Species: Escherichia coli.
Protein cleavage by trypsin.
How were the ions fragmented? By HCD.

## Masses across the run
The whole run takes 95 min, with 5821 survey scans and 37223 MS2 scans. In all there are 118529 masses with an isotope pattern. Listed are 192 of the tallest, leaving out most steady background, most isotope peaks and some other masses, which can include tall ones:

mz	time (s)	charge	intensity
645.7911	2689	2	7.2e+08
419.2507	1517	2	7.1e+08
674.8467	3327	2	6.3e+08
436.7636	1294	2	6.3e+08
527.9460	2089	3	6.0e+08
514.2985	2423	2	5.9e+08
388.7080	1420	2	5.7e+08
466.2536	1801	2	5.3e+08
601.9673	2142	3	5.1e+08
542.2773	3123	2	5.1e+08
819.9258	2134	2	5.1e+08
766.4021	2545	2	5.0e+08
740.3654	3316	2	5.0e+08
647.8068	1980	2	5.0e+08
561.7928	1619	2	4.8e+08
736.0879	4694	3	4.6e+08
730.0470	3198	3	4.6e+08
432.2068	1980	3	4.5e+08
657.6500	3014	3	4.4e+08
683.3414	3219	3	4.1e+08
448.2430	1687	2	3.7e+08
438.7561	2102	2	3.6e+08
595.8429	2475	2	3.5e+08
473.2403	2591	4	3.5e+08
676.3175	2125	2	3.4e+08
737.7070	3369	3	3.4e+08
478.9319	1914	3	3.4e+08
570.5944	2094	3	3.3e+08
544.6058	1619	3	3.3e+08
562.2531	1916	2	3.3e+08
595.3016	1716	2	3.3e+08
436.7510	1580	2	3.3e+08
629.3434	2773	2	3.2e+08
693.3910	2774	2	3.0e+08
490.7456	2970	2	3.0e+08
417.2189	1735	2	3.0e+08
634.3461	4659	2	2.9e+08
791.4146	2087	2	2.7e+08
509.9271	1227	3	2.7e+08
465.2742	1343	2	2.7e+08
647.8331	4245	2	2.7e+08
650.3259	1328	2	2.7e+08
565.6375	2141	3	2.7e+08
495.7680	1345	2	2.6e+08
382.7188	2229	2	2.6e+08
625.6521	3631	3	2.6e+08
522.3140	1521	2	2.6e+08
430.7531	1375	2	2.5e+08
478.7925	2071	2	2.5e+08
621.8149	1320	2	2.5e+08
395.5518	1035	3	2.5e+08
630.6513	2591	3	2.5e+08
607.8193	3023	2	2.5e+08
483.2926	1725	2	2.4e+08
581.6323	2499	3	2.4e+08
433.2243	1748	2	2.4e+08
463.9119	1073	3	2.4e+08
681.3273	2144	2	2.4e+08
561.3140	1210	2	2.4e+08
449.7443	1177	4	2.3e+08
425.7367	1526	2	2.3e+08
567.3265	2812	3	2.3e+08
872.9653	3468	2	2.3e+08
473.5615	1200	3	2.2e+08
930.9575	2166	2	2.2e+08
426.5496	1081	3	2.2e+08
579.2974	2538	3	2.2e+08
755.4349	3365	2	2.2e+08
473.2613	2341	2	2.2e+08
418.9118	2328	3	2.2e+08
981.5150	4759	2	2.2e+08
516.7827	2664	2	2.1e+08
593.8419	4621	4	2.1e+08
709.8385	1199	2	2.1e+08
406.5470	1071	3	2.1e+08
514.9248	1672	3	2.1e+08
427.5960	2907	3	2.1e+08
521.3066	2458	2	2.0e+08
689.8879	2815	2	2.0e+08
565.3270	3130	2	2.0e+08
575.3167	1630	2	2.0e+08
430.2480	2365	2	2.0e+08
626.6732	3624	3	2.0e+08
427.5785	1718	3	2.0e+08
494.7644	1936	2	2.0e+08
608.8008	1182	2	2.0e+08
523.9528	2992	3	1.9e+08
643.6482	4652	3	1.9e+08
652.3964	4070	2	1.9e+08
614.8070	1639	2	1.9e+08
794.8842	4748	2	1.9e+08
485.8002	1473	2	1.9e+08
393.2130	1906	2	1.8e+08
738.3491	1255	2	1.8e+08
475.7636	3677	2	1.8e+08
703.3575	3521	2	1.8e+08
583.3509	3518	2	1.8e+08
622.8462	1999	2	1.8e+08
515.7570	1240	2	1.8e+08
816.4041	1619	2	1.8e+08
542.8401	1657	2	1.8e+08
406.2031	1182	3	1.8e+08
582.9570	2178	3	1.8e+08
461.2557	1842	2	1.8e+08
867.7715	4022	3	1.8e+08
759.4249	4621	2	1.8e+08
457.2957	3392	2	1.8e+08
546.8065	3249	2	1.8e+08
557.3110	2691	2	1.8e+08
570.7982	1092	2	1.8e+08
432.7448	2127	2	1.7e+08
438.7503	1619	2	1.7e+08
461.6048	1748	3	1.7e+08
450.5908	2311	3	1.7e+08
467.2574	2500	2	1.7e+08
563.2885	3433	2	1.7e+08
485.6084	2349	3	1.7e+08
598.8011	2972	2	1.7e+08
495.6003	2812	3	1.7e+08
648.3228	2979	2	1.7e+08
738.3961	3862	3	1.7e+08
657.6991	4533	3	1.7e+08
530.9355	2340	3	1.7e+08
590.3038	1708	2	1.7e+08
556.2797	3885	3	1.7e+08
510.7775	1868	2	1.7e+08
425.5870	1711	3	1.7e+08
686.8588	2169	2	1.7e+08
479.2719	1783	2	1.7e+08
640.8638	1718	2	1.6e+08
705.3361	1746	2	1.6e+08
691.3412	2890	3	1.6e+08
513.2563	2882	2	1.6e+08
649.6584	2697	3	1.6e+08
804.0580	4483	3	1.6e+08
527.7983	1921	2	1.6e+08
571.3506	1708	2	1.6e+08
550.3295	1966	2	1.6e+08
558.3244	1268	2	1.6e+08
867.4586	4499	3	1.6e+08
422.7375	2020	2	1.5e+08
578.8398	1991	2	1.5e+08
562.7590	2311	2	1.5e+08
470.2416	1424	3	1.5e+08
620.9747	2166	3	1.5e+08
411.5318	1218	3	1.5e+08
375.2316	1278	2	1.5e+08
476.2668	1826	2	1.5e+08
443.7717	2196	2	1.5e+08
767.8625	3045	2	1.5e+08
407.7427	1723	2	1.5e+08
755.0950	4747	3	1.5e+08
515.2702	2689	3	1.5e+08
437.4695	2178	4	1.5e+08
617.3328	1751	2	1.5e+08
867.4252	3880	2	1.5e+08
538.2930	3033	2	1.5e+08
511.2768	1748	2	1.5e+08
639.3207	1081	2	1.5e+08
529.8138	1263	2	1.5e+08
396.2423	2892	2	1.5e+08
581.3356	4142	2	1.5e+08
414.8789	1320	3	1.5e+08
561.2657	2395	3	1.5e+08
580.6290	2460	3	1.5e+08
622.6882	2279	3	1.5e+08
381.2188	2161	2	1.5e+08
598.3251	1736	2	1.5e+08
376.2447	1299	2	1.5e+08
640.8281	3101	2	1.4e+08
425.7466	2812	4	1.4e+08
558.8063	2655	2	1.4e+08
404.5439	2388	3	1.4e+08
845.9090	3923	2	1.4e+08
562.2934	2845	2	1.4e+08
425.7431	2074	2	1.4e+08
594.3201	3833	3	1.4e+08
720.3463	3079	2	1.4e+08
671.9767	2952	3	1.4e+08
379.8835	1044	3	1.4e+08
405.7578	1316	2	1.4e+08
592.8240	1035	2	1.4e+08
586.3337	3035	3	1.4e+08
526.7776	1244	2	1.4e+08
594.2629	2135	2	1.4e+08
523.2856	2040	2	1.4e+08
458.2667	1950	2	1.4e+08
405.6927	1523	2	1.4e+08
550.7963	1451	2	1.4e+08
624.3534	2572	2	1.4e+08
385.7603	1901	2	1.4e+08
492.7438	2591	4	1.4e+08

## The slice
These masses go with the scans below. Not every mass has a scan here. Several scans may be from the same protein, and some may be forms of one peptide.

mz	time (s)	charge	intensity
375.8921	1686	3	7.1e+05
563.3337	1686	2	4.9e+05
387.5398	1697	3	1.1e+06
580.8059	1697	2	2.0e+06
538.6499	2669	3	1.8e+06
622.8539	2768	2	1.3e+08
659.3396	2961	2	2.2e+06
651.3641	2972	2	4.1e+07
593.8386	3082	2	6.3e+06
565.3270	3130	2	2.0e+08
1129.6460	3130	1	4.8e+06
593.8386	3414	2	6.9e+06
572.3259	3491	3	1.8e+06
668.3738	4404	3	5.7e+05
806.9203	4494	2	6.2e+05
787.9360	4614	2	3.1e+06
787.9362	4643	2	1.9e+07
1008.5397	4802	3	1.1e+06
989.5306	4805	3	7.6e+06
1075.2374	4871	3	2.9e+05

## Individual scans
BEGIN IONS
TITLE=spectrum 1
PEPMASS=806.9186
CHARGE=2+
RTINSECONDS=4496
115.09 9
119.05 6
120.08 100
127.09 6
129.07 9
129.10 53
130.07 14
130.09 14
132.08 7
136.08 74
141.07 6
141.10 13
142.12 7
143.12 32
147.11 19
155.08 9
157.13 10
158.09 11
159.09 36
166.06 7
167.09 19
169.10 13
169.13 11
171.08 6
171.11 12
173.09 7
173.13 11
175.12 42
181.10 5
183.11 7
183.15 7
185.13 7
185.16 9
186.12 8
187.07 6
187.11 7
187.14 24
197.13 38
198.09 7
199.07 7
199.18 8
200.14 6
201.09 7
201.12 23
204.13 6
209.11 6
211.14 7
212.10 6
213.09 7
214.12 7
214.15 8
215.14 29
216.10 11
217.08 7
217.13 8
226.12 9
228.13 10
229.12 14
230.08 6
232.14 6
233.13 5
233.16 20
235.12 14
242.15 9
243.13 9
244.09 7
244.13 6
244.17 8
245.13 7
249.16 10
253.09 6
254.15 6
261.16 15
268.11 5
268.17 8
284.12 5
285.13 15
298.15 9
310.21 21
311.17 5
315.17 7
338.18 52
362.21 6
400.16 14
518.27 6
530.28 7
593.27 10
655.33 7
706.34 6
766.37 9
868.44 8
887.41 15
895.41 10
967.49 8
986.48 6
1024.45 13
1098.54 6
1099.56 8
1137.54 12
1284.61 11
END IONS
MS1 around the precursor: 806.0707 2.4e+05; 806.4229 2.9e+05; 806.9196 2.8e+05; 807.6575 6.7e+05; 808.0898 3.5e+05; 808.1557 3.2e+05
Top candidate: ITLFLEEAELDYR at M+1
Certainty: 99%
Source protein: Disulfide-bond oxidoreductase YfcG (yfcG, P77526)
Interpreted peaks:
| m/z | ion |
|---|---|
| 120.08 | Imm-F |
| 136.08 | Imm-Y |
| 158.09 | y(1)-NH3 |
| 175.12 | y(1) |
| 187.14 | a(2) |
| 197.13 | b(2)-H2O |
| 215.14 | b(2) |
| 310.21 | b(3)-H2O |
| 338.18 | y(2) |
| 362.21 | TLF internal |
| 766.37 | y(6) |
| 895.41 | y(7) |
| 1024.45 | y(8) |
| 1137.54 | y(9) |
| 1284.61 | y(10) |

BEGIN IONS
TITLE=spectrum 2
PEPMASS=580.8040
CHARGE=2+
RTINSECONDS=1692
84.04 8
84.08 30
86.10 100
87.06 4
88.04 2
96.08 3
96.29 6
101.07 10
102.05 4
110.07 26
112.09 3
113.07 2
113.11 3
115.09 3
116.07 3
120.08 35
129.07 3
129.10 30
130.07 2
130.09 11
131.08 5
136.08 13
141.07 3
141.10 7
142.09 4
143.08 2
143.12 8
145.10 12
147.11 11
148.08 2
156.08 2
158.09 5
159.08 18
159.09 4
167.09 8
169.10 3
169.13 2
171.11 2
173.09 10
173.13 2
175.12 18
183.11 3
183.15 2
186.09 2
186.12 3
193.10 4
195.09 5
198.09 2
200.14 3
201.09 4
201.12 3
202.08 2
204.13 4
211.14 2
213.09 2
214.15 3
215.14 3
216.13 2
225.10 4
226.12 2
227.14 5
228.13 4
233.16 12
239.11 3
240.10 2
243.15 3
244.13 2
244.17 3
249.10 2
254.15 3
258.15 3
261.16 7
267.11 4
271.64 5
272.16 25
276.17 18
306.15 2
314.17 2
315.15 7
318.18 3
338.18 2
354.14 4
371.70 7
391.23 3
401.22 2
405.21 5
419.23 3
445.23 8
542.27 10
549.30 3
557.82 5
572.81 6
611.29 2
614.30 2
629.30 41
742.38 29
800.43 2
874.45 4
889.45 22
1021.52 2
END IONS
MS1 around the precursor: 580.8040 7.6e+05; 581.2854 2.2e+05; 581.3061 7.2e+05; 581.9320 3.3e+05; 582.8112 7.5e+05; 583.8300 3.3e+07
Top candidate: TGLFLSHETR
Certainty: 90%
Source protein: Disulfide-bond oxidoreductase YfcG (yfcG, P77526)
Interpreted peaks:
| m/z | ion |
|---|---|
| 84.04 | Imm-E-H2O |
| 86.10 | Imm-L/I |
| 102.05 | Imm-E |
| 110.07 | Imm-H |
| 112.09 | Imm-R-NH3 |
| 120.08 | Imm-F |
| 131.08 | a(2) |
| 141.07 | b(2)-H2O |
| 143.12 | GL-CO internal |
| 158.09 | y(1)-NH3 |
| 159.08 | b(2) |
| 171.11 | GL internal |
| 173.13 | LS-CO internal |
| 175.12 | y(1) |
| 183.11 | LS-H2O internal |
| 201.12 | LS internal |
| 225.10 | SH internal |
| 233.16 | LF-CO internal |
| 239.11 | HE-CO internal |
| 244.17 | a(3) |
| 249.10 | HE-H2O internal |
| 254.15 | b(3)-H2O |
| 261.16 | LF internal |
| 267.11 | HE internal |
| 272.16 | b(3) |
| 276.17 | y(2) |
| 306.15 | y(5)-H2O 2+ |
| 315.15 | y(5) 2+ |
| 318.18 | GLF internal |
| 338.18 | LSH internal |
| 354.14 | SHE internal |
| 371.70 | y(6) 2+ |
| 391.23 | a(4) |
| 401.22 | b(4)-H2O |
| 405.21 | y(3) |
| 419.23 | b(4) |
| 445.23 | y(7) 2+ |
| 542.27 | y(4) |
| 611.29 | y(5)-H2O |
| 629.30 | y(5) |
| 742.38 | y(6) |
| 889.45 | y(7) |

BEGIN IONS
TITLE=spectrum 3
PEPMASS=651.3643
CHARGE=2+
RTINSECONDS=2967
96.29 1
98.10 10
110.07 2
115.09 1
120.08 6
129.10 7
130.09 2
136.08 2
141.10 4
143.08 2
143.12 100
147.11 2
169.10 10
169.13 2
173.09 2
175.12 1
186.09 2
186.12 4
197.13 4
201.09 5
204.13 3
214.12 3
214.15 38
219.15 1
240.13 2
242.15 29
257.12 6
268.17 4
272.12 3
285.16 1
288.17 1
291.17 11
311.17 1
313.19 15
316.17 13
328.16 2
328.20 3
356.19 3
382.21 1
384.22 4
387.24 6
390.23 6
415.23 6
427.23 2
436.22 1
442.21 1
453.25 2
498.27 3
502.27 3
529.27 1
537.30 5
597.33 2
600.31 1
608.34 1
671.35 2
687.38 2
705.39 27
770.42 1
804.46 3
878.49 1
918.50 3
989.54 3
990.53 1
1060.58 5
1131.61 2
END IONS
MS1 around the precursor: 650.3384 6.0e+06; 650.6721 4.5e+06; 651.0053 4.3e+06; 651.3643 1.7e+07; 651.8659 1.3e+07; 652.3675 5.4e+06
Top candidate: [+57.0215]-IAAANVPAFVSGK
Certainty: 90%
Source protein: DNA-binding protein HU-alpha (hupA, P0ACF2)
Interpreted peaks:
| m/z | ion |
|---|---|
| 115.09 | AA-CO internal |
| 120.08 | Imm-F |
| 129.10 | y(1)-H2O |
| 130.09 | y(1)-NH3 |
| 141.10 | PA-CO internal |
| 143.08 | AA internal |
| 143.12 | a(1) |
| 147.11 | y(1) |
| 169.10 | PA internal |
| 169.13 | VP-CO internal |
| 186.09 | AN internal |
| 186.12 | y(2)-H2O |
| 197.13 | VP internal |
| 204.13 | y(2) |
| 214.12 | NV internal |
| 214.15 | a(2) |
| 242.15 | b(2) |
| 257.12 | AAN internal |
| 268.17 | VPA internal |
| 285.16 | ANV internal |
| 291.17 | y(3) |
| 311.17 | NVP internal |
| 313.19 | b(3) |
| 316.17 | PAF internal |
| 328.16 | AAAN internal |
| 356.19 | AANV internal |
| 382.21 | ANVP internal |
| 384.22 | b(4) |
| 390.23 | y(4) |
| 415.23 | VPAF internal |
| 498.27 | b(5) |
| 502.27 | PAFVS internal |
| 537.30 | y(5) |
| 597.33 | b(6) |
| 608.34 | y(6) |
| 687.38 | y(7)-H2O |
| 705.39 | y(7) |
| 804.46 | y(8) |
| 918.50 | y(9) |
| 989.54 | y(10) |
| 1060.58 | y(11) |
| 1131.61 | y(12) |

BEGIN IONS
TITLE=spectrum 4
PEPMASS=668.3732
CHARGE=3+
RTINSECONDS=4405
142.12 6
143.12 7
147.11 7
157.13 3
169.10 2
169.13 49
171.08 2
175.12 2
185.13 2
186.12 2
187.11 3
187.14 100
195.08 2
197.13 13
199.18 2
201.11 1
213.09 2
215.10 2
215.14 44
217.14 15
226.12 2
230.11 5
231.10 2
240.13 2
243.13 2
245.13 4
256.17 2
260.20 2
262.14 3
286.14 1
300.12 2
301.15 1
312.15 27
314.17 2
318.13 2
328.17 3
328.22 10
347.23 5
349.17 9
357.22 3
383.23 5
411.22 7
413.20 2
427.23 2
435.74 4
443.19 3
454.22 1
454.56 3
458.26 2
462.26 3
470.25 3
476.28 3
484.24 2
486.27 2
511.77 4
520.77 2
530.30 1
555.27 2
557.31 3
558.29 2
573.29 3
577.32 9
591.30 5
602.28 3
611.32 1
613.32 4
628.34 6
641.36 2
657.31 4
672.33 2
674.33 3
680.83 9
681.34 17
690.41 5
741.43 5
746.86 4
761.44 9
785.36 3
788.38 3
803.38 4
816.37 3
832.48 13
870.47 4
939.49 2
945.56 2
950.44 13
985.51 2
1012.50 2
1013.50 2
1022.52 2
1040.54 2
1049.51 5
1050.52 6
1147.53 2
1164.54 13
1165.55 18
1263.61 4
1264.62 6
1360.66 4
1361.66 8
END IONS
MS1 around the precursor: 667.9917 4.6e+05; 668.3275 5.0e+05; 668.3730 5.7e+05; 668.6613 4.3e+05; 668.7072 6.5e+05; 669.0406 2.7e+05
Top candidate: TQAK[+57.0215]AALESTLAAITESLK
Certainty: 90%
Source protein: DNA-binding protein HU-alpha (hupA, P0ACF2)
Interpreted peaks:
| m/z | ion |
|---|---|
| 147.11 | y(1) |
| 213.09 | b(2)-NH3 |
| 230.11 | b(2) |
| 260.20 | y(2) |
| 301.15 | b(3) |
| 347.23 | y(3) |
| 427.23 | b(8)-NH3 2+ |
| 435.74 | b(8) 2+ |
| 458.26 | y(4)-H2O |
| 470.25 | b(9)-H2O 2+ |
| 486.27 | b(4) |
| 520.77 | b(10)-H2O 2+ |
| 557.31 | b(5) |
| 577.32 | y(5) |
| 611.32 | b(6)-NH3 |
| 628.34 | b(6) |
| 690.41 | y(6) |
| 741.43 | b(7) |
| 761.44 | y(7) |
| 832.48 | y(8) |
| 870.47 | b(8) |
| 939.49 | b(9)-H2O |
| 945.56 | y(9) |
| 1040.54 | b(10)-H2O |

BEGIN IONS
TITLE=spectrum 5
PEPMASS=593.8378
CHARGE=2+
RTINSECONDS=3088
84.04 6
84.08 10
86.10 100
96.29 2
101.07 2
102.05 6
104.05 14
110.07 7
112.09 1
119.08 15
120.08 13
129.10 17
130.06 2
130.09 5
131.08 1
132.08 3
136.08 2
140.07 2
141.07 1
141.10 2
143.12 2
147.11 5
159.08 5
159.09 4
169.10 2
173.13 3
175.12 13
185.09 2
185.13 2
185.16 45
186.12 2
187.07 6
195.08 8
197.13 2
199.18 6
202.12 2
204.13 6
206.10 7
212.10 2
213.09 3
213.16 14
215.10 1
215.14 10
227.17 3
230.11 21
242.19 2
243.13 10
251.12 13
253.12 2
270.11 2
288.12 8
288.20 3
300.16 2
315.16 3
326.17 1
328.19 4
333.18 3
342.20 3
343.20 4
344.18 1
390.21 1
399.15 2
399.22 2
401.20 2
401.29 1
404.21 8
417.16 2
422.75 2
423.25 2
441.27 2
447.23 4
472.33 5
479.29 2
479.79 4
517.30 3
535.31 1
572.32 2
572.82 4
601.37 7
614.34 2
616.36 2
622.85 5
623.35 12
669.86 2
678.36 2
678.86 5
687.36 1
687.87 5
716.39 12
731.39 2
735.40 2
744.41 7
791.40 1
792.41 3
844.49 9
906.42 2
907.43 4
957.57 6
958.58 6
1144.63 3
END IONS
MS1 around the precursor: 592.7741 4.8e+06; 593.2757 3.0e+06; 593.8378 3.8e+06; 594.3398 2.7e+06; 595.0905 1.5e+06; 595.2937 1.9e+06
Top candidate: TQLIDVIAE[+57.0215]K
Certainty: 75%
Source protein: DNA-binding protein HU-alpha (hupA, P0ACF2), if the peptide is right
Interpreted peaks:
| m/z | ion |
|---|---|
| 84.04 | Imm-Q-NH3 |
| 84.08 | Imm-K-NH3 |
| 86.10 | Imm-L/I |
| 101.07 | Imm-Q |
| 129.10 | y(1)-H2O |
| 130.09 | y(1)-NH3 |
| 147.11 | y(1) |
| 202.12 | a(2) |
| 212.10 | b(2)-H2O |
| 213.09 | b(2)-NH3 |
| 230.11 | b(2) |
| 315.16 | y(2)-H2O |
| 326.17 | b(3)-NH3 |
| 328.19 | IDV internal |
| 333.18 | y(2) |
| 342.20 | LID internal |
| 343.20 | b(3) |
| 399.22 | DVIA internal |
| 404.21 | y(3) |
| 422.75 | y(7) 2+ |
| 441.27 | LIDV internal |
| 479.29 | y(8) 2+ |
| 517.30 | y(4) |
| 616.36 | y(5) |
| 731.39 | y(6) |
| 844.49 | y(7) |
| 957.57 | y(8) |
| 958.58 | y(8) isotope |

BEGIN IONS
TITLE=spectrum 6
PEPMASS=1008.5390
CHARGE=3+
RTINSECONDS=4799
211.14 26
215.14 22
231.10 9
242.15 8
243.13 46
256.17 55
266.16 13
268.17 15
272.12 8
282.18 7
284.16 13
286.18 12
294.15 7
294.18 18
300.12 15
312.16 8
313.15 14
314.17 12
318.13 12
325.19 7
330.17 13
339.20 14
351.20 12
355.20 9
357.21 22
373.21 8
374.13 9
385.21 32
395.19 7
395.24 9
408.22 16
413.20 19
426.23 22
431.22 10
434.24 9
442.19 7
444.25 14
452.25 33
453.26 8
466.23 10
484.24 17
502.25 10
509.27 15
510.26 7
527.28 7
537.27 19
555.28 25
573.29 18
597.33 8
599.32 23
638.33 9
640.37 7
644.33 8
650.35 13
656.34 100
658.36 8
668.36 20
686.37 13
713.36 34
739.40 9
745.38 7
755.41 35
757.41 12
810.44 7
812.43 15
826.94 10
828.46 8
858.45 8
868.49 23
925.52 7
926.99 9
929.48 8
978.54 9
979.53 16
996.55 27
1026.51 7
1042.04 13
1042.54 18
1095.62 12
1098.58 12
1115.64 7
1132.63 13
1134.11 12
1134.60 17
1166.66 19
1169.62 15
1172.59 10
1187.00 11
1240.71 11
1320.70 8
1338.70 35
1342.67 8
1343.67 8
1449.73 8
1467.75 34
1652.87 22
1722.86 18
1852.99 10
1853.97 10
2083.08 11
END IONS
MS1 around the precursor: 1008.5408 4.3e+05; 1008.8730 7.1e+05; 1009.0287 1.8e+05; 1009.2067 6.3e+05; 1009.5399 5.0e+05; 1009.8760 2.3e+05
Top candidate: AALESTLAAITESLK[+57.0215]EGDAVQLVGFGTFK
Certainty: 75%
Source protein: DNA-binding protein HU-alpha (hupA, P0ACF2), if the peptide is right
Interpreted peaks:
| m/z | ion |
|---|---|
| 215.14 | TL internal |
| 231.10 | TE internal |
| 242.15 | QL internal |
| 243.13 | LE internal |
| 256.17 | b(3) |
| 268.17 | TLA-H2O internal |
| 286.18 | TLA internal |
| 294.18 | y(2) |
| 300.12 | EST-H2O internal |
| 312.16 | LES-H2O internal |
| 314.17 | ALE internal |
| 318.13 | EST internal |
| 330.17 | LES internal |
| 357.21 | a(4) |
| 385.21 | b(4) |
| 426.23 | y(8)-NH3 2+ |
| 431.22 | LEST internal |
| 434.24 | y(4)-H2O |
| 452.25 | y(4) |
| 555.28 | b(6)-H2O |
| 573.29 | b(6) |
| 599.32 | y(5) |
| 638.33 | y(6)-H2O |
| 656.34 | y(6) |
| 668.36 | b(7)-H2O |
| 686.37 | b(7) |
| 739.40 | b(8)-H2O |
| 755.41 | y(7) |
| 757.41 | b(8) |
| 810.44 | b(9)-H2O |
| 826.94 | y(15) 2+ |
| 868.49 | y(8) |
| 926.99 | y(17) 2+ |
| 929.48 | b(18) 2+ |
| 978.54 | y(9)-H2O |
| 979.53 | y(9)-NH3 |
| 996.55 | y(9) |
| 1042.04 | y(19) 2+ |
| 1042.54 | y(19) 2+ isotope |
| 1095.62 | y(10) |
| 1098.58 | y(20) 2+ |
| 1134.11 | y(21) 2+ |
| 1166.66 | y(11) |
| 1169.62 | y(22) 2+ |
| 1320.70 | y(13)-H2O |
| 1338.70 | y(13) |
| 1449.73 | y(14)-H2O |
| 1467.75 | y(14) |
| 1652.87 | y(15) |
| 1852.99 | y(17) |
| 2083.08 | y(19) |

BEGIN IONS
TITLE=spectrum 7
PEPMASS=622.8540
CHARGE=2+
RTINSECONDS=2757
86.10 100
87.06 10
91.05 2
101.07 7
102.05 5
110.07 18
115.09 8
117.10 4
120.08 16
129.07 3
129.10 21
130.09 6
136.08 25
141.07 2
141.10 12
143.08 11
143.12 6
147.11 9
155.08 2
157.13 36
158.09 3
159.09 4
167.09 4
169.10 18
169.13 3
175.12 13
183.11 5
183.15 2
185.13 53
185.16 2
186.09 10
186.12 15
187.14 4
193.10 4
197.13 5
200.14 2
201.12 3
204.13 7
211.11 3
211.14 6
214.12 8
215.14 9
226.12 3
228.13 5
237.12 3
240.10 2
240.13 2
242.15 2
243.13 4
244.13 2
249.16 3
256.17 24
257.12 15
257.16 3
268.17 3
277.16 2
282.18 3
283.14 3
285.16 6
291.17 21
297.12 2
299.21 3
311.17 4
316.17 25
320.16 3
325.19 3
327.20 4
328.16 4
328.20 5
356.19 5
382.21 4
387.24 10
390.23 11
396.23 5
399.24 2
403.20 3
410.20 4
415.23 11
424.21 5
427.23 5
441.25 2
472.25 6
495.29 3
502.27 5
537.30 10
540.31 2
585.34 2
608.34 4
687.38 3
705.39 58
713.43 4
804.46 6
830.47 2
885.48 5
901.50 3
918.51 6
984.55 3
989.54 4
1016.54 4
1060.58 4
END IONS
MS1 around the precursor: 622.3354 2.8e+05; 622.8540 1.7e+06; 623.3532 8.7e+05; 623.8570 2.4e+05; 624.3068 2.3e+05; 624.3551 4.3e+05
Relative to scan 3, this peptide measures about 57.02 Da lighter. Recurring here: that scan's y(4), y(5), y(6), y(7), y(8), y(9), y(10) and y(11). Moved by the same mass: scan 3's b(2) to 185.13, b(3) to 256.17, b(4) to 327.20, b(5) to 441.25, b(6) to 540.31.
Top candidate: IAAANVPAFVSGK
Certainty: 99%
Source protein: DNA-binding protein HU-alpha (hupA, P0ACF2)
Interpreted peaks:
| m/z | ion |
|---|---|
| 86.10 | Imm-L/I |
| 87.06 | Imm-N |
| 115.09 | AA-CO internal |
| 120.08 | Imm-F |
| 129.10 | y(1)-H2O |
| 130.09 | y(1)-NH3 |
| 141.10 | PA-CO internal |
| 143.08 | AA internal |
| 147.11 | y(1) |
| 157.13 | a(2) |
| 158.09 | AN-CO internal |
| 169.10 | PA internal |
| 169.13 | VP-CO internal |
| 185.13 | b(2) |
| 186.09 | AN internal |
| 186.12 | y(2)-H2O |
| 197.13 | VP internal |
| 204.13 | y(2) |
| 214.12 | NV internal |
| 226.12 | VSG-H2O internal |
| 244.13 | VSG internal |
| 256.17 | b(3) |
| 257.12 | AAN internal |
| 268.17 | VPA internal |
| 285.16 | ANV internal |
| 291.17 | y(3) |
| 299.21 | a(4) |
| 311.17 | NVP internal |
| 316.17 | PAF internal |
| 327.20 | b(4) |
| 328.16 | AAAN internal |
| 356.19 | AANV internal |
| 382.21 | ANVP internal |
| 390.23 | y(4) |
| 415.23 | VPAF internal |
| 441.25 | b(5) |
| 502.27 | PAFVS internal |
| 537.30 | y(5) |
| 540.31 | b(6) |
| 608.34 | y(6) |
| 687.38 | y(7)-H2O |
| 705.39 | y(7) |
| 804.46 | y(8) |
| 918.51 | y(9) |
| 989.54 | y(10) |
| 1060.58 | y(11) |

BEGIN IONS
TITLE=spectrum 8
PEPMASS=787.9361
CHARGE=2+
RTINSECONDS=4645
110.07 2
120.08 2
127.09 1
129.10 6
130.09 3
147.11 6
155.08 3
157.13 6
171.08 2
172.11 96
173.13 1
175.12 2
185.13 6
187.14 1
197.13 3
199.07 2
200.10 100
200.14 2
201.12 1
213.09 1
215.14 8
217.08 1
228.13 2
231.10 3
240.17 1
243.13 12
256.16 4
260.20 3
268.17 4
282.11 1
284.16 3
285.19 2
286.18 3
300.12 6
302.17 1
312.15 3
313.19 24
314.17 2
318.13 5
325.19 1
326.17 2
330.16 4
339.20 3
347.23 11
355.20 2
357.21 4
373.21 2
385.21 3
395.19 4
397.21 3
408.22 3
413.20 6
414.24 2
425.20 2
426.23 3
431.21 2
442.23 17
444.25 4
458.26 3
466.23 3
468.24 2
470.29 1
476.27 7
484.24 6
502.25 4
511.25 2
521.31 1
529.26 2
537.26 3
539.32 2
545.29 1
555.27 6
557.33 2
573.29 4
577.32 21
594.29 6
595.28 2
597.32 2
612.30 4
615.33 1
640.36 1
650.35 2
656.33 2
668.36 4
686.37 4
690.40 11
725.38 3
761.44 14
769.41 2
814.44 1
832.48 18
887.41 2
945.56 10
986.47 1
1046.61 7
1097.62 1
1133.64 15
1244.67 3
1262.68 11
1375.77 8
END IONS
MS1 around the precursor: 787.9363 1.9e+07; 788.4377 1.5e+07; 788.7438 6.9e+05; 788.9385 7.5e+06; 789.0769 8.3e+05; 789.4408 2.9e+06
Against scan 4, the neutral mass is about 428.24 Da lighter. Shared peaks include scan 4's y(1), y(2), y(3), y(5), y(6), y(7), y(8) and y(9). Moved by the same mass: scan 4's b(6) to 200.10 (b(2) here), b(7) to 313.19 (b(3) here), b(8) to 442.23 (b(4) here).
Top candidate: [+57.0215]-AALESTLAAITESLK
Certainty: 70%
Source protein: DNA-binding protein HU-alpha (hupA, P0ACF2), if the peptide is right
Interpreted peaks:
| m/z | ion |
|---|---|
| 129.10 | y(1)-H2O |
| 130.09 | y(1)-NH3 |
| 147.11 | y(1) |
| 157.13 | AL-CO internal |
| 172.11 | a(2) |
| 173.13 | SL-CO internal |
| 185.13 | AL internal |
| 187.14 | TL-CO internal |
| 197.13 | TL-H2O internal |
| 199.07 | ES-H2O internal |
| 200.10 | b(2) |
| 201.12 | SL internal |
| 213.09 | TE-H2O internal |
| 215.14 | TL internal |
| 217.08 | ES internal |
| 231.10 | TE internal |
| 243.13 | LE internal |
| 256.16 | LAA internal |
| 260.20 | y(2) |
| 268.17 | TLA-H2O internal |
| 284.16 | STL-H2O internal |
| 285.19 | a(3) |
| 286.18 | TLA internal |
| 300.12 | EST-H2O internal |
| 302.17 | STL internal |
| 312.15 | LES-H2O internal |
| 313.19 | b(3) |
| 314.17 | ALE internal |
| 318.13 | EST internal |
| 330.16 | LES internal |
| 347.23 | y(3) |
| 357.21 | TLAA internal |
| 373.21 | STLA internal |
| 408.22 | y(8)-NH3 2+ |
| 431.21 | LEST internal |
| 442.23 | b(4) |
| 458.26 | y(4)-H2O |
| 476.27 | y(4) |
| 511.25 | b(5)-H2O |
| 529.26 | b(5) |
| 577.32 | y(5) |
| 612.30 | b(6)-H2O |
| 690.40 | y(6) |
| 725.38 | b(7)-H2O |
| 761.44 | y(7) |
| 832.48 | y(8) |
| 945.56 | y(9) |
| 1046.61 | y(10) |
| 1133.64 | y(11) |
| 1244.67 | y(12)-H2O |
| 1262.68 | y(12) |
| 1375.77 | y(13) |

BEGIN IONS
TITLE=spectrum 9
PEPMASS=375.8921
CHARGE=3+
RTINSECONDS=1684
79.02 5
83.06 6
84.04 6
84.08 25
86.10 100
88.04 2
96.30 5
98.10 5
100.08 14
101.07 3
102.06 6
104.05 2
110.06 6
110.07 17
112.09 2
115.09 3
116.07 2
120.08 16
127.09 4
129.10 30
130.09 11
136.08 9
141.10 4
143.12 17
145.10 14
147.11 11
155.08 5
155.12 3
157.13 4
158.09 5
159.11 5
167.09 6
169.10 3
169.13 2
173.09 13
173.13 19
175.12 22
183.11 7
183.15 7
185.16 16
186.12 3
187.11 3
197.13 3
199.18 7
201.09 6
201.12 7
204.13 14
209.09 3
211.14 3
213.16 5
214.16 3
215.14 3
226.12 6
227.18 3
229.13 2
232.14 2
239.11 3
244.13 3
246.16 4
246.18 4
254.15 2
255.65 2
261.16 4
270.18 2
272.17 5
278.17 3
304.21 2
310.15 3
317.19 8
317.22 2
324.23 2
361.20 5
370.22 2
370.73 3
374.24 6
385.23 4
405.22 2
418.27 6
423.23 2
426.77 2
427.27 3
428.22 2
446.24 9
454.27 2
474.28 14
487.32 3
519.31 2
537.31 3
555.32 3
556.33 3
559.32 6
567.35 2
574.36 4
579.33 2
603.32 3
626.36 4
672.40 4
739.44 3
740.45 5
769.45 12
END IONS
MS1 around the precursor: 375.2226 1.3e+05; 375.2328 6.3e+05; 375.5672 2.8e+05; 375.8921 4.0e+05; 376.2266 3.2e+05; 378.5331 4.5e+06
Top candidate: LDKPLLEAAR
Certainty: 99%
Source protein: Spermidine/putrescine transport system permease protein PotB (potB, P0AFK4)
Interpreted peaks:
| m/z | ion |
|---|---|
| 84.04 | Imm-E-H2O |
| 84.08 | Imm-K-NH3 |
| 86.10 | Imm-L/I |
| 88.04 | Imm-D |
| 102.06 | Imm-E |
| 112.09 | Imm-R-NH3 |
| 158.09 | y(1)-NH3 |
| 175.12 | y(1) |
| 201.12 | a(2) |
| 229.13 | y(2)-NH3 |
| 246.16 | y(2) |
| 317.19 | y(3) |
| 324.23 | PLL internal |
| 385.23 | y(7) 2+ |
| 428.22 | y(4)-H2O |
| 446.24 | y(4) |
| 454.27 | b(4) |
| 559.32 | y(5) |
| 567.35 | b(5) |
| 672.40 | y(6) |
| 769.45 | y(7) |

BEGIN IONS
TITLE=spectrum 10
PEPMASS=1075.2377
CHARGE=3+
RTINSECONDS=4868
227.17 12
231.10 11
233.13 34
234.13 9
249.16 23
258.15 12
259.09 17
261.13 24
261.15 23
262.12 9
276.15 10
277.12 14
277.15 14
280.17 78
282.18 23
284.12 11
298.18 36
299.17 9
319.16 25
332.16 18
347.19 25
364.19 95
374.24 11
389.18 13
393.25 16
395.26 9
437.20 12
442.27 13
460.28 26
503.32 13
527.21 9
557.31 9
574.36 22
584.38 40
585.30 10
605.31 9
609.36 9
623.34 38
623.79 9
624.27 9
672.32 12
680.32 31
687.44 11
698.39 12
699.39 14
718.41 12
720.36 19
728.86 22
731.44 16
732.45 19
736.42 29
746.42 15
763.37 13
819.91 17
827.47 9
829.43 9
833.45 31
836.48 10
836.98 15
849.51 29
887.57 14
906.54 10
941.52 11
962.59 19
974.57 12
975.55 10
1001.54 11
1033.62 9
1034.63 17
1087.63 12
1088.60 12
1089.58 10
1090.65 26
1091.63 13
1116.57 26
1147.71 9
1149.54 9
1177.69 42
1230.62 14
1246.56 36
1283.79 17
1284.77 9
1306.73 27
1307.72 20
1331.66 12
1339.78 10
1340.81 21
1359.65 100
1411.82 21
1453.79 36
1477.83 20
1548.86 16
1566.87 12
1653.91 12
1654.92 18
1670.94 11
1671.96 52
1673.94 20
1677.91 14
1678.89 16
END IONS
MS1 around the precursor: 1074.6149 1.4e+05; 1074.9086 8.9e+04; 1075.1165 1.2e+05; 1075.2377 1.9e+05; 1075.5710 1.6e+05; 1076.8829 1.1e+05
Top candidate: IPAIVDHSPADGGEPLSLFESGAILLYLAEK at M+1
Certainty: 99%
Source protein: Disulfide-bond oxidoreductase YfcG (yfcG, P77526)
Interpreted peaks:
| m/z | ion |
|---|---|
| 258.15 | y(2)-H2O |
| 276.15 | y(2) |
| 280.17 | PLS-H2O internal |
| 282.18 | b(3) |
| 284.12 | PAD internal |
| 298.18 | PLS internal |
| 347.19 | y(3) |
| 395.26 | b(4) |
| 442.27 | y(4)-H2O |
| 460.28 | y(4) |
| 503.32 | ILLY internal |
| 527.21 | PADGGE internal |
| 609.36 | b(6) |
| 623.34 | y(5) |
| 680.32 | b(14) 2+ |
| 718.41 | y(6)-H2O |
| 728.86 | b(15) 2+ |
| 736.42 | y(6) |
| 746.42 | b(7) |
| 819.91 | b(17)-H2O 2+ |
| 827.47 | y(15) 2+ |
| 833.45 | b(8) |
| 849.51 | y(7) |
| 962.59 | y(8) |
| 1001.54 | b(10) |
| 1033.62 | y(9) |
| 1034.63 | y(9) isotope |
| 1090.65 | y(10) |
| 1116.57 | b(11) |
| 1177.69 | y(11) |
| 1230.62 | b(13) |
| 1306.73 | y(12) |
| 1331.66 | a(14) |
| 1359.65 | b(14) |
| 1453.79 | y(13) |
| 1548.86 | y(14)-H2O |
| 1566.87 | y(14) |
| 1653.91 | y(15) |
| 1654.92 | y(15) isotope |

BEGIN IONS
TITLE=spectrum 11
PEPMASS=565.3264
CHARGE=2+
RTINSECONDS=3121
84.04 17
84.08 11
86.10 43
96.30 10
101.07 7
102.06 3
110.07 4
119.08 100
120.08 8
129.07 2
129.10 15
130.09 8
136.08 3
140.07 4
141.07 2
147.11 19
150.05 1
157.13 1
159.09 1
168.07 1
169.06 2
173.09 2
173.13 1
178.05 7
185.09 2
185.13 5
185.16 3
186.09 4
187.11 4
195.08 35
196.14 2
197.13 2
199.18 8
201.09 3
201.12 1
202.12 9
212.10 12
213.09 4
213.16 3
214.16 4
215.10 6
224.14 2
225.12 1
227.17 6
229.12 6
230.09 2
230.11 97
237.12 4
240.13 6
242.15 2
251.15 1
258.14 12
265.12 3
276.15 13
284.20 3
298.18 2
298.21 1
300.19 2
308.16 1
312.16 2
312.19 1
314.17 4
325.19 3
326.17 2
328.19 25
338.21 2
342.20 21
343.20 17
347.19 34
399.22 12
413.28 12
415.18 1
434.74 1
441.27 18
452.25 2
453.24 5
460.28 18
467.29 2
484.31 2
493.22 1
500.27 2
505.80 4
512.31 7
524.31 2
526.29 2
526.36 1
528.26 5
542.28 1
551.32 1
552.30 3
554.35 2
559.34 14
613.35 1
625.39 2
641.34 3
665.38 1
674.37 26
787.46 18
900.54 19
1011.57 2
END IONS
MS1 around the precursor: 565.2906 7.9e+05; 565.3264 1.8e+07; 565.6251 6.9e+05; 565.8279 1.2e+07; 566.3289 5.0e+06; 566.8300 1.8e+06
Top candidate: TQLIDVIAEK
Certainty: 99%
Source protein: DNA-binding protein HU-alpha (hupA, P0ACF2)
Interpreted peaks:
| m/z | ion |
|---|---|
| 84.04 | Imm-E-H2O |
| 84.08 | Imm-K-NH3 |
| 86.10 | Imm-L/I |
| 101.07 | Imm-Q |
| 102.06 | Imm-E |
| 129.10 | y(1)-H2O |
| 130.09 | y(1)-NH3 |
| 147.11 | y(1) |
| 157.13 | IA-CO internal |
| 173.09 | AE-CO internal |
| 185.13 | IA internal |
| 185.16 | VI-CO internal |
| 187.11 | DV-CO internal |
| 199.18 | LI-CO internal |
| 201.09 | AE internal |
| 201.12 | ID-CO internal |
| 202.12 | a(2) |
| 212.10 | b(2)-H2O |
| 213.09 | b(2)-NH3 |
| 213.16 | VI internal |
| 214.16 | QL-CO internal |
| 215.10 | DV internal |
| 227.17 | LI internal |
| 229.12 | ID internal |
| 230.11 | b(2) |
| 242.15 | QL internal |
| 258.14 | y(2)-H2O |
| 276.15 | y(2) |
| 284.20 | VIA internal |
| 314.17 | IAE internal |
| 325.19 | b(3)-H2O |
| 326.17 | b(3)-NH3 |
| 328.19 | IDV internal |
| 342.20 | LID internal |
| 343.20 | b(3) |
| 347.19 | y(3) |
| 399.22 | DVIA internal |
| 441.27 | LIDV internal |
| 460.28 | y(4) |
| 505.80 | y(9)-H2O 2+ |
| 559.34 | y(5) |
| 674.37 | y(6) |
| 787.46 | y(7) |
| 900.54 | y(8) |
| 1011.57 | y(9)-NH3 |

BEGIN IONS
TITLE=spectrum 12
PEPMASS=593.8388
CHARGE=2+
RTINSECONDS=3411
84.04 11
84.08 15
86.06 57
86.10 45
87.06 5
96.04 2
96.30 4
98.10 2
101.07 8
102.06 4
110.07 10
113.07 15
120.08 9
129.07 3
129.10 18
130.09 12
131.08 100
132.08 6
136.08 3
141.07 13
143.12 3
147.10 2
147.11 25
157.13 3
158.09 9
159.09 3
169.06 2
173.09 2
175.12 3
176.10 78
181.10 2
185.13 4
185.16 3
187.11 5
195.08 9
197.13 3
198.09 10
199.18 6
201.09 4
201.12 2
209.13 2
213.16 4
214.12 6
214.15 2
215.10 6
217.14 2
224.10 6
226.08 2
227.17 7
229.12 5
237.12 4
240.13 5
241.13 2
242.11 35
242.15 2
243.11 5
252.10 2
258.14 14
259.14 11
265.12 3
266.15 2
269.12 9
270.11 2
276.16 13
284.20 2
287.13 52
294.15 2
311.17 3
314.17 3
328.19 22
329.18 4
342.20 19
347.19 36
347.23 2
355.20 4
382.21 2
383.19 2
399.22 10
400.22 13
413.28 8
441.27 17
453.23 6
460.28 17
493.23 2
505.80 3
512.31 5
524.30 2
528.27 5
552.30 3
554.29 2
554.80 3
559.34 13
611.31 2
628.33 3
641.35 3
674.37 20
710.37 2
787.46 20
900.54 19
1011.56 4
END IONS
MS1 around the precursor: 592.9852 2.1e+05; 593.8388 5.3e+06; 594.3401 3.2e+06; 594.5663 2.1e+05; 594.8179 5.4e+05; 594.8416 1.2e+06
Relative to scan 11, this peptide measures about 57.02 Da heavier. Shared peaks include scan 11's y(1), y(2), y(3), y(4), y(5), y(6), y(7) and y(8). Moved by the same mass: scan 11's b(2) to 287.13, b(3) to 400.22.
Top candidate: [+57.0215]-TQLIDVIAEK
Certainty: 70%
Source protein: DNA-binding protein HU-alpha (hupA, P0ACF2), if the peptide is right
Interpreted peaks:
| m/z | ion |
|---|---|
| 84.04 | Imm-E-H2O |
| 84.08 | Imm-K-NH3 |
| 86.10 | Imm-L/I |
| 101.07 | Imm-Q |
| 102.06 | Imm-E |
| 129.10 | y(1)-H2O |
| 130.09 | y(1)-NH3 |
| 131.08 | a(1) |
| 147.11 | y(1) |
| 157.13 | IA-CO internal |
| 173.09 | AE-CO internal |
| 185.13 | IA internal |
| 185.16 | VI-CO internal |
| 187.11 | DV-CO internal |
| 199.18 | LI-CO internal |
| 201.09 | AE internal |
| 201.12 | ID-CO internal |
| 213.16 | VI internal |
| 214.15 | QL-CO internal |
| 215.10 | DV internal |
| 227.17 | LI internal |
| 229.12 | ID internal |
| 242.15 | QL internal |
| 258.14 | y(2)-H2O |
| 259.14 | a(2) |
| 269.12 | b(2)-H2O |
| 270.11 | b(2)-NH3 |
| 276.16 | y(2) |
| 284.20 | VIA internal |
| 287.13 | b(2) |
| 314.17 | IAE internal |
| 328.19 | IDV internal |
| 329.18 | y(3)-H2O |
| 342.20 | LID internal |
| 347.19 | y(3) |
| 382.21 | b(3)-H2O |
| 383.19 | b(3)-NH3 |
| 399.22 | DVIA internal |
| 400.22 | b(3) |
| 441.27 | LIDV internal |
| 460.28 | y(4) |
| 505.80 | y(9)-H2O 2+ |
| 559.34 | y(5) |
| 611.31 | b(5)-NH3 |
| 628.33 | b(5) |
| 674.37 | y(6) |
| 710.37 | b(6)-NH3 |
| 787.46 | y(7) |
| 900.54 | y(8) |
| 1011.56 | y(9)-NH3 |

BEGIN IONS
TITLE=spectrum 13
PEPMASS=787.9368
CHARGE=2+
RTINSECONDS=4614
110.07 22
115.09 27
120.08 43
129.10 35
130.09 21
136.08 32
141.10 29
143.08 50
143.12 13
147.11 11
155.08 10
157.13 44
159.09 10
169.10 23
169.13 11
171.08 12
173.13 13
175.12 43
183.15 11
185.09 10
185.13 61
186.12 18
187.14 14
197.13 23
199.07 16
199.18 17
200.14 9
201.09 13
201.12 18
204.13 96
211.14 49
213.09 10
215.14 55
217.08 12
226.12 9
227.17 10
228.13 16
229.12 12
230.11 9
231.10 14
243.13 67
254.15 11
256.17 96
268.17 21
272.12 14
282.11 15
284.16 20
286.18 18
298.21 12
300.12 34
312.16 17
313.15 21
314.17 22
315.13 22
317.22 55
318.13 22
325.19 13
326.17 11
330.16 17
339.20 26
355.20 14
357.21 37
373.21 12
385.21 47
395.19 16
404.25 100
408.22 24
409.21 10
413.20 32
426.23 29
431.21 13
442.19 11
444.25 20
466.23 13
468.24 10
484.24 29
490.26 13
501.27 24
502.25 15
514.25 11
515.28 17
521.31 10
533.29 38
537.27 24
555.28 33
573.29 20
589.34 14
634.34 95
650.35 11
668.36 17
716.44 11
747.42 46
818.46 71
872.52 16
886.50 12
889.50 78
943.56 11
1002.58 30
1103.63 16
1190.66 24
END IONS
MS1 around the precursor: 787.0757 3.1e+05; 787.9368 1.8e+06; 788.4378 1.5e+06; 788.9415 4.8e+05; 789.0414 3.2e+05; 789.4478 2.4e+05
Top candidate: not identified

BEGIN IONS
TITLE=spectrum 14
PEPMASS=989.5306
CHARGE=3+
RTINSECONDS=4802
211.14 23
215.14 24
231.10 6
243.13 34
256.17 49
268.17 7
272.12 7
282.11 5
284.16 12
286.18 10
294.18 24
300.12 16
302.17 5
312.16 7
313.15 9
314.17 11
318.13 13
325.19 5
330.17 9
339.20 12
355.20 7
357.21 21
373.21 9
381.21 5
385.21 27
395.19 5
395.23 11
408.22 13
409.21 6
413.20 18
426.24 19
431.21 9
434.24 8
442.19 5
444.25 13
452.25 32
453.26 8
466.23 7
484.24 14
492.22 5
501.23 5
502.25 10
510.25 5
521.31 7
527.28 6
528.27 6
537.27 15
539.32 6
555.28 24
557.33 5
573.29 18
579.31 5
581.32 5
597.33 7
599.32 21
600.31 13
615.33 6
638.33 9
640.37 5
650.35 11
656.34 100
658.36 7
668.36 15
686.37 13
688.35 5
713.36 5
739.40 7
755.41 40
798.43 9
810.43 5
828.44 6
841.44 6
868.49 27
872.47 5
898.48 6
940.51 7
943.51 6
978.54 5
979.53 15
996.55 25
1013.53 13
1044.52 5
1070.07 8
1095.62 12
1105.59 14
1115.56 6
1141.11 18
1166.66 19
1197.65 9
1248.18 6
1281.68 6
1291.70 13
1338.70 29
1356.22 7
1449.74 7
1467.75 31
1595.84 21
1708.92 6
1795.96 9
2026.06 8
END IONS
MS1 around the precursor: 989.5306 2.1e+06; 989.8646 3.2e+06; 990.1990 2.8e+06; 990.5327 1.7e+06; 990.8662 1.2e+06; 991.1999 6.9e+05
Top candidate: AALESTLAAITESLKEGDAVQLVGFGTFK
Certainty: 99%
Source protein: DNA-binding protein HU-alpha (hupA, P0ACF2)
Interpreted peaks:
| m/z | ion |
|---|---|
| 215.14 | TL internal |
| 231.10 | TE internal |
| 243.13 | LE internal |
| 256.17 | b(3) |
| 268.17 | TLA-H2O internal |
| 284.16 | STL-H2O internal |
| 286.18 | TLA internal |
| 294.18 | y(2) |
| 300.12 | EST-H2O internal |
| 302.17 | STL internal |
| 312.16 | LES-H2O internal |
| 314.17 | ALE internal |
| 318.13 | EST internal |
| 330.17 | LES internal |
| 357.21 | a(4) |
| 373.21 | STLA internal |
| 385.21 | b(4) |
| 395.23 | y(3) |
| 426.24 | y(8)-NH3 2+ |
| 431.21 | LEST internal |
| 434.24 | y(4)-H2O |
| 452.25 | y(4) |
| 555.28 | b(6)-H2O |
| 573.29 | b(6) |
| 599.32 | y(5) |
| 638.33 | y(6)-H2O |
| 656.34 | y(6) |
| 668.36 | b(7)-H2O |
| 686.37 | b(7) |
| 739.40 | b(8)-H2O |
| 755.41 | y(7) |
| 798.43 | y(15) 2+ |
| 810.43 | b(9)-H2O |
| 828.44 | b(9) |
| 868.49 | y(8) |
| 898.48 | y(17) 2+ |
| 978.54 | y(9)-H2O |
| 979.53 | y(9)-NH3 |
| 996.55 | y(9) |
| 1013.53 | y(19) 2+ |
| 1070.07 | y(20) 2+ |
| 1095.62 | y(10) |
| 1105.59 | y(21) 2+ |
| 1141.11 | y(22) 2+ |
| 1166.66 | y(11) |
| 1197.65 | y(23) 2+ |
| 1248.18 | y(24) 2+ |
| 1281.68 | y(12) |
| 1291.70 | y(25) 2+ |
| 1338.70 | y(13) |
| 1356.22 | y(26) 2+ |
| 1449.74 | y(14)-H2O |
| 1467.75 | y(14) |
| 1595.84 | y(15) |
| 1708.92 | y(16) |
| 1795.96 | y(17) |
| 2026.06 | y(19) |

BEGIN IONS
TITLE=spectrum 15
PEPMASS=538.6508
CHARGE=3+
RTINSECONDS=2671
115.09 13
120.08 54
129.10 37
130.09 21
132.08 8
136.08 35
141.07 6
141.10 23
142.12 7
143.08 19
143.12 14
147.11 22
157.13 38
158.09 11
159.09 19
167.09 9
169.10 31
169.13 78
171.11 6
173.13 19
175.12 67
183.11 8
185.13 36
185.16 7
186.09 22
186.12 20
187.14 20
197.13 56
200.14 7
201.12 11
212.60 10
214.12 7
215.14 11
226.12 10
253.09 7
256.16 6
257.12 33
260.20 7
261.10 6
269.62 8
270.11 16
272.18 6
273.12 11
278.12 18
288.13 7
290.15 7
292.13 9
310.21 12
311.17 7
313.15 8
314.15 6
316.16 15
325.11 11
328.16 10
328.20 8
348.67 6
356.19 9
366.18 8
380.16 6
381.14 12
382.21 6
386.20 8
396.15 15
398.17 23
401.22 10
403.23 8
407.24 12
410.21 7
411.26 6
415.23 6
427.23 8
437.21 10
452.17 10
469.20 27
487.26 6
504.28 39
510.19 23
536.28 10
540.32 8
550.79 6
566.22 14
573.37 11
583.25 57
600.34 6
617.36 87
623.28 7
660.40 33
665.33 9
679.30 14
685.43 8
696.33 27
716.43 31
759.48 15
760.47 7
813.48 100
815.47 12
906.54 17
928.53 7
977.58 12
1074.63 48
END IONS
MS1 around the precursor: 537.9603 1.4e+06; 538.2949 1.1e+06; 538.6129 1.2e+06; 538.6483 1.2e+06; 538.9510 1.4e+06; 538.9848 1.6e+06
Against scan 7, this peptide measures about 369.24 Da heavier. Shared peaks include scan 7's b(2), b(3), b(6) and y(1). Moved by the same mass: scan 7's y(2) to 573.37 (y(5) here), y(3) to 660.40 (y(6) here), y(4) to 759.48 (y(7) here), y(5) to 906.54 (y(8) here), y(6) to 977.58 (y(9) here).
Top candidate: IAAANVPAFVSGK[+57.0215]ALK
Certainty: 70%
Source protein: DNA-binding protein HU-alpha (hupA, P0ACF2), if the peptide is right
Interpreted peaks:
| m/z | ion |
|---|---|
| 120.08 | Imm-F |
| 129.10 | y(1)-H2O |
| 130.09 | y(1)-NH3 |
| 147.11 | y(1) |
| 157.13 | a(2) |
| 185.13 | b(2) |
| 256.16 | b(3) |
| 260.20 | y(2) |
| 540.32 | b(6) |
| 573.37 | y(5) |
| 660.40 | y(6) |
| 759.48 | y(7) |
| 906.54 | y(8) |
| 977.58 | y(9) |
| 1074.63 | y(10) |

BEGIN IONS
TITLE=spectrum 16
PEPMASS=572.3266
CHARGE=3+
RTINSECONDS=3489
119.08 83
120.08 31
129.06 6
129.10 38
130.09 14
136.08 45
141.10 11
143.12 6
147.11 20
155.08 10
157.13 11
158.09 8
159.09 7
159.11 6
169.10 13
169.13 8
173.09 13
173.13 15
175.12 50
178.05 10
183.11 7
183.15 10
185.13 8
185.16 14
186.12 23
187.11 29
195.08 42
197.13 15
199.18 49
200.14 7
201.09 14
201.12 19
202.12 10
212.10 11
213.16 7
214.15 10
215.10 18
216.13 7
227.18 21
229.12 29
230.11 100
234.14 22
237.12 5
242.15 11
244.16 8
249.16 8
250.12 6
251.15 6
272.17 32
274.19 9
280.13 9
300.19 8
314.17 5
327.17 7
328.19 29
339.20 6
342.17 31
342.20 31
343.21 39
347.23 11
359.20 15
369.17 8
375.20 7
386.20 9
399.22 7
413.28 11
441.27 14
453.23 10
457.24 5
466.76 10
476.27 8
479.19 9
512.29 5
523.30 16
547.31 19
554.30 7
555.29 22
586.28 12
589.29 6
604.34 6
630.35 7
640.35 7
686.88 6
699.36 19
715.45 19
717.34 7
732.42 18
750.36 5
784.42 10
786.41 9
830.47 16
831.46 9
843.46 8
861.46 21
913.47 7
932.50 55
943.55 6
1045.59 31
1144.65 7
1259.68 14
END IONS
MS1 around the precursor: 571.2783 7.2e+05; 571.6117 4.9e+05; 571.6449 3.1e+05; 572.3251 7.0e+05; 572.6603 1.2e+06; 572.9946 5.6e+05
Relative to scan 11, the neutral mass is about 585.32 Da heavier. Recurring here: scan 11's b(2) and y(1). Moved by the same mass: that scan's y(2) to 861.46 (y(7) here), y(3) to 932.50 (y(8) here), y(4) to 1045.59 (y(9) here), y(5) to 1144.65 (y(10) here), y(6) to 1259.68 (y(11) here).
Top candidate: TQLIDVIAEK[+57.0215]AELSK
Certainty: 75%
Source protein: DNA-binding protein HU-alpha (hupA, P0ACF2), if the peptide is right
Interpreted peaks:
| m/z | ion |
|---|---|
| 129.10 | y(1)-H2O |
| 130.09 | y(1)-NH3 |
| 147.11 | y(1) |
| 202.12 | a(2) |
| 212.10 | b(2)-H2O |
| 216.13 | y(2)-H2O |
| 230.11 | b(2) |
| 234.14 | y(2) |
| 314.17 | IAE internal |
| 328.19 | IDV internal |
| 342.20 | LID internal |
| 347.23 | y(3) |
| 386.20 | AEK[+57.0215] internal |
| 399.22 | DVIA internal |
| 441.27 | LIDV internal |
| 457.24 | AEK[+57.0215]A internal |
| 466.76 | y(8) 2+ |
| 476.27 | y(4) |
| 523.30 | y(9) 2+ |
| 547.31 | y(5) |
| 630.35 | y(11) 2+ |
| 686.88 | y(12) 2+ |
| 732.42 | y(6) |
| 861.46 | y(7) |
| 932.50 | y(8) |
| 1045.59 | y(9) |
| 1144.65 | y(10) |
| 1259.68 | y(11) |

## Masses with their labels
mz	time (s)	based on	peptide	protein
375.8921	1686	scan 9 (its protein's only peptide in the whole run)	LDKPLLEAAR	potB (rests on one peptide)
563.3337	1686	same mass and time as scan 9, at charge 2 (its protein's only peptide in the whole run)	LDKPLLEAAR	potB (rests on one peptide)
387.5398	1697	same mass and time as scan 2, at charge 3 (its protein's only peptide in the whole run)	TGLFLSHETR	yfcG (rests on one peptide)
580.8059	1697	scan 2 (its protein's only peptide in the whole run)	TGLFLSHETR	yfcG (rests on one peptide)
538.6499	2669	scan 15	IAAANVPAFVSGK[+57.0215]ALK (uncertain)	hupA, if the peptide is right
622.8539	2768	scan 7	IAAANVPAFVSGK	hupA
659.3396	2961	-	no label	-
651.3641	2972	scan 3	[+57.0215]-IAAANVPAFVSGK	hupA
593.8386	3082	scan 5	TQLIDVIAE[+57.0215]K (uncertain)	hupA, if the peptide is right
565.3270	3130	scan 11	TQLIDVIAEK	hupA
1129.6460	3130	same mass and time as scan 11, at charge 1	TQLIDVIAEK	hupA
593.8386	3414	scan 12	[+57.0215]-TQLIDVIAEK (uncertain)	hupA, if the peptide is right
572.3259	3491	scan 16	TQLIDVIAEK[+57.0215]AELSK (uncertain)	hupA, if the peptide is right
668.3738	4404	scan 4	TQAK[+57.0215]AALESTLAAITESLK	hupA
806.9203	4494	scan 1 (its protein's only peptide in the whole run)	ITLFLEEAELDYR at M+1	yfcG (rests on one peptide)
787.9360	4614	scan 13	no label	-
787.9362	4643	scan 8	[+57.0215]-AALESTLAAITESLK (uncertain)	hupA, if the peptide is right
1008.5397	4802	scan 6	AALESTLAAITESLK[+57.0215]EGDAVQLVGFGTFK (uncertain)	hupA, if the peptide is right
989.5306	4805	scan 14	AALESTLAAITESLKEGDAVQLVGFGTFK	hupA
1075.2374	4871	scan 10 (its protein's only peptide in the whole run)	IPAIVDHSPADGGEPLSLFESGAILLYLAEK at M+1	yfcG (rests on one peptide)

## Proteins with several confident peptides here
- Scans 1, 2 and 10: 3 peptides of Disulfide-bond oxidoreductase YfcG (yfcG, P77526). These scans cover residues 15-27 and 52-92 of its 215 residues.
- Scans 3, 4, 7, 11 and 14: 4 peptides of DNA-binding protein HU-alpha (hupA, P0ACF2). These scans cover residues 4-13, 19-51 and 71-83 of its 90 residues. Scans 5, 6, 8, 12, 15 and 16 may belong here too.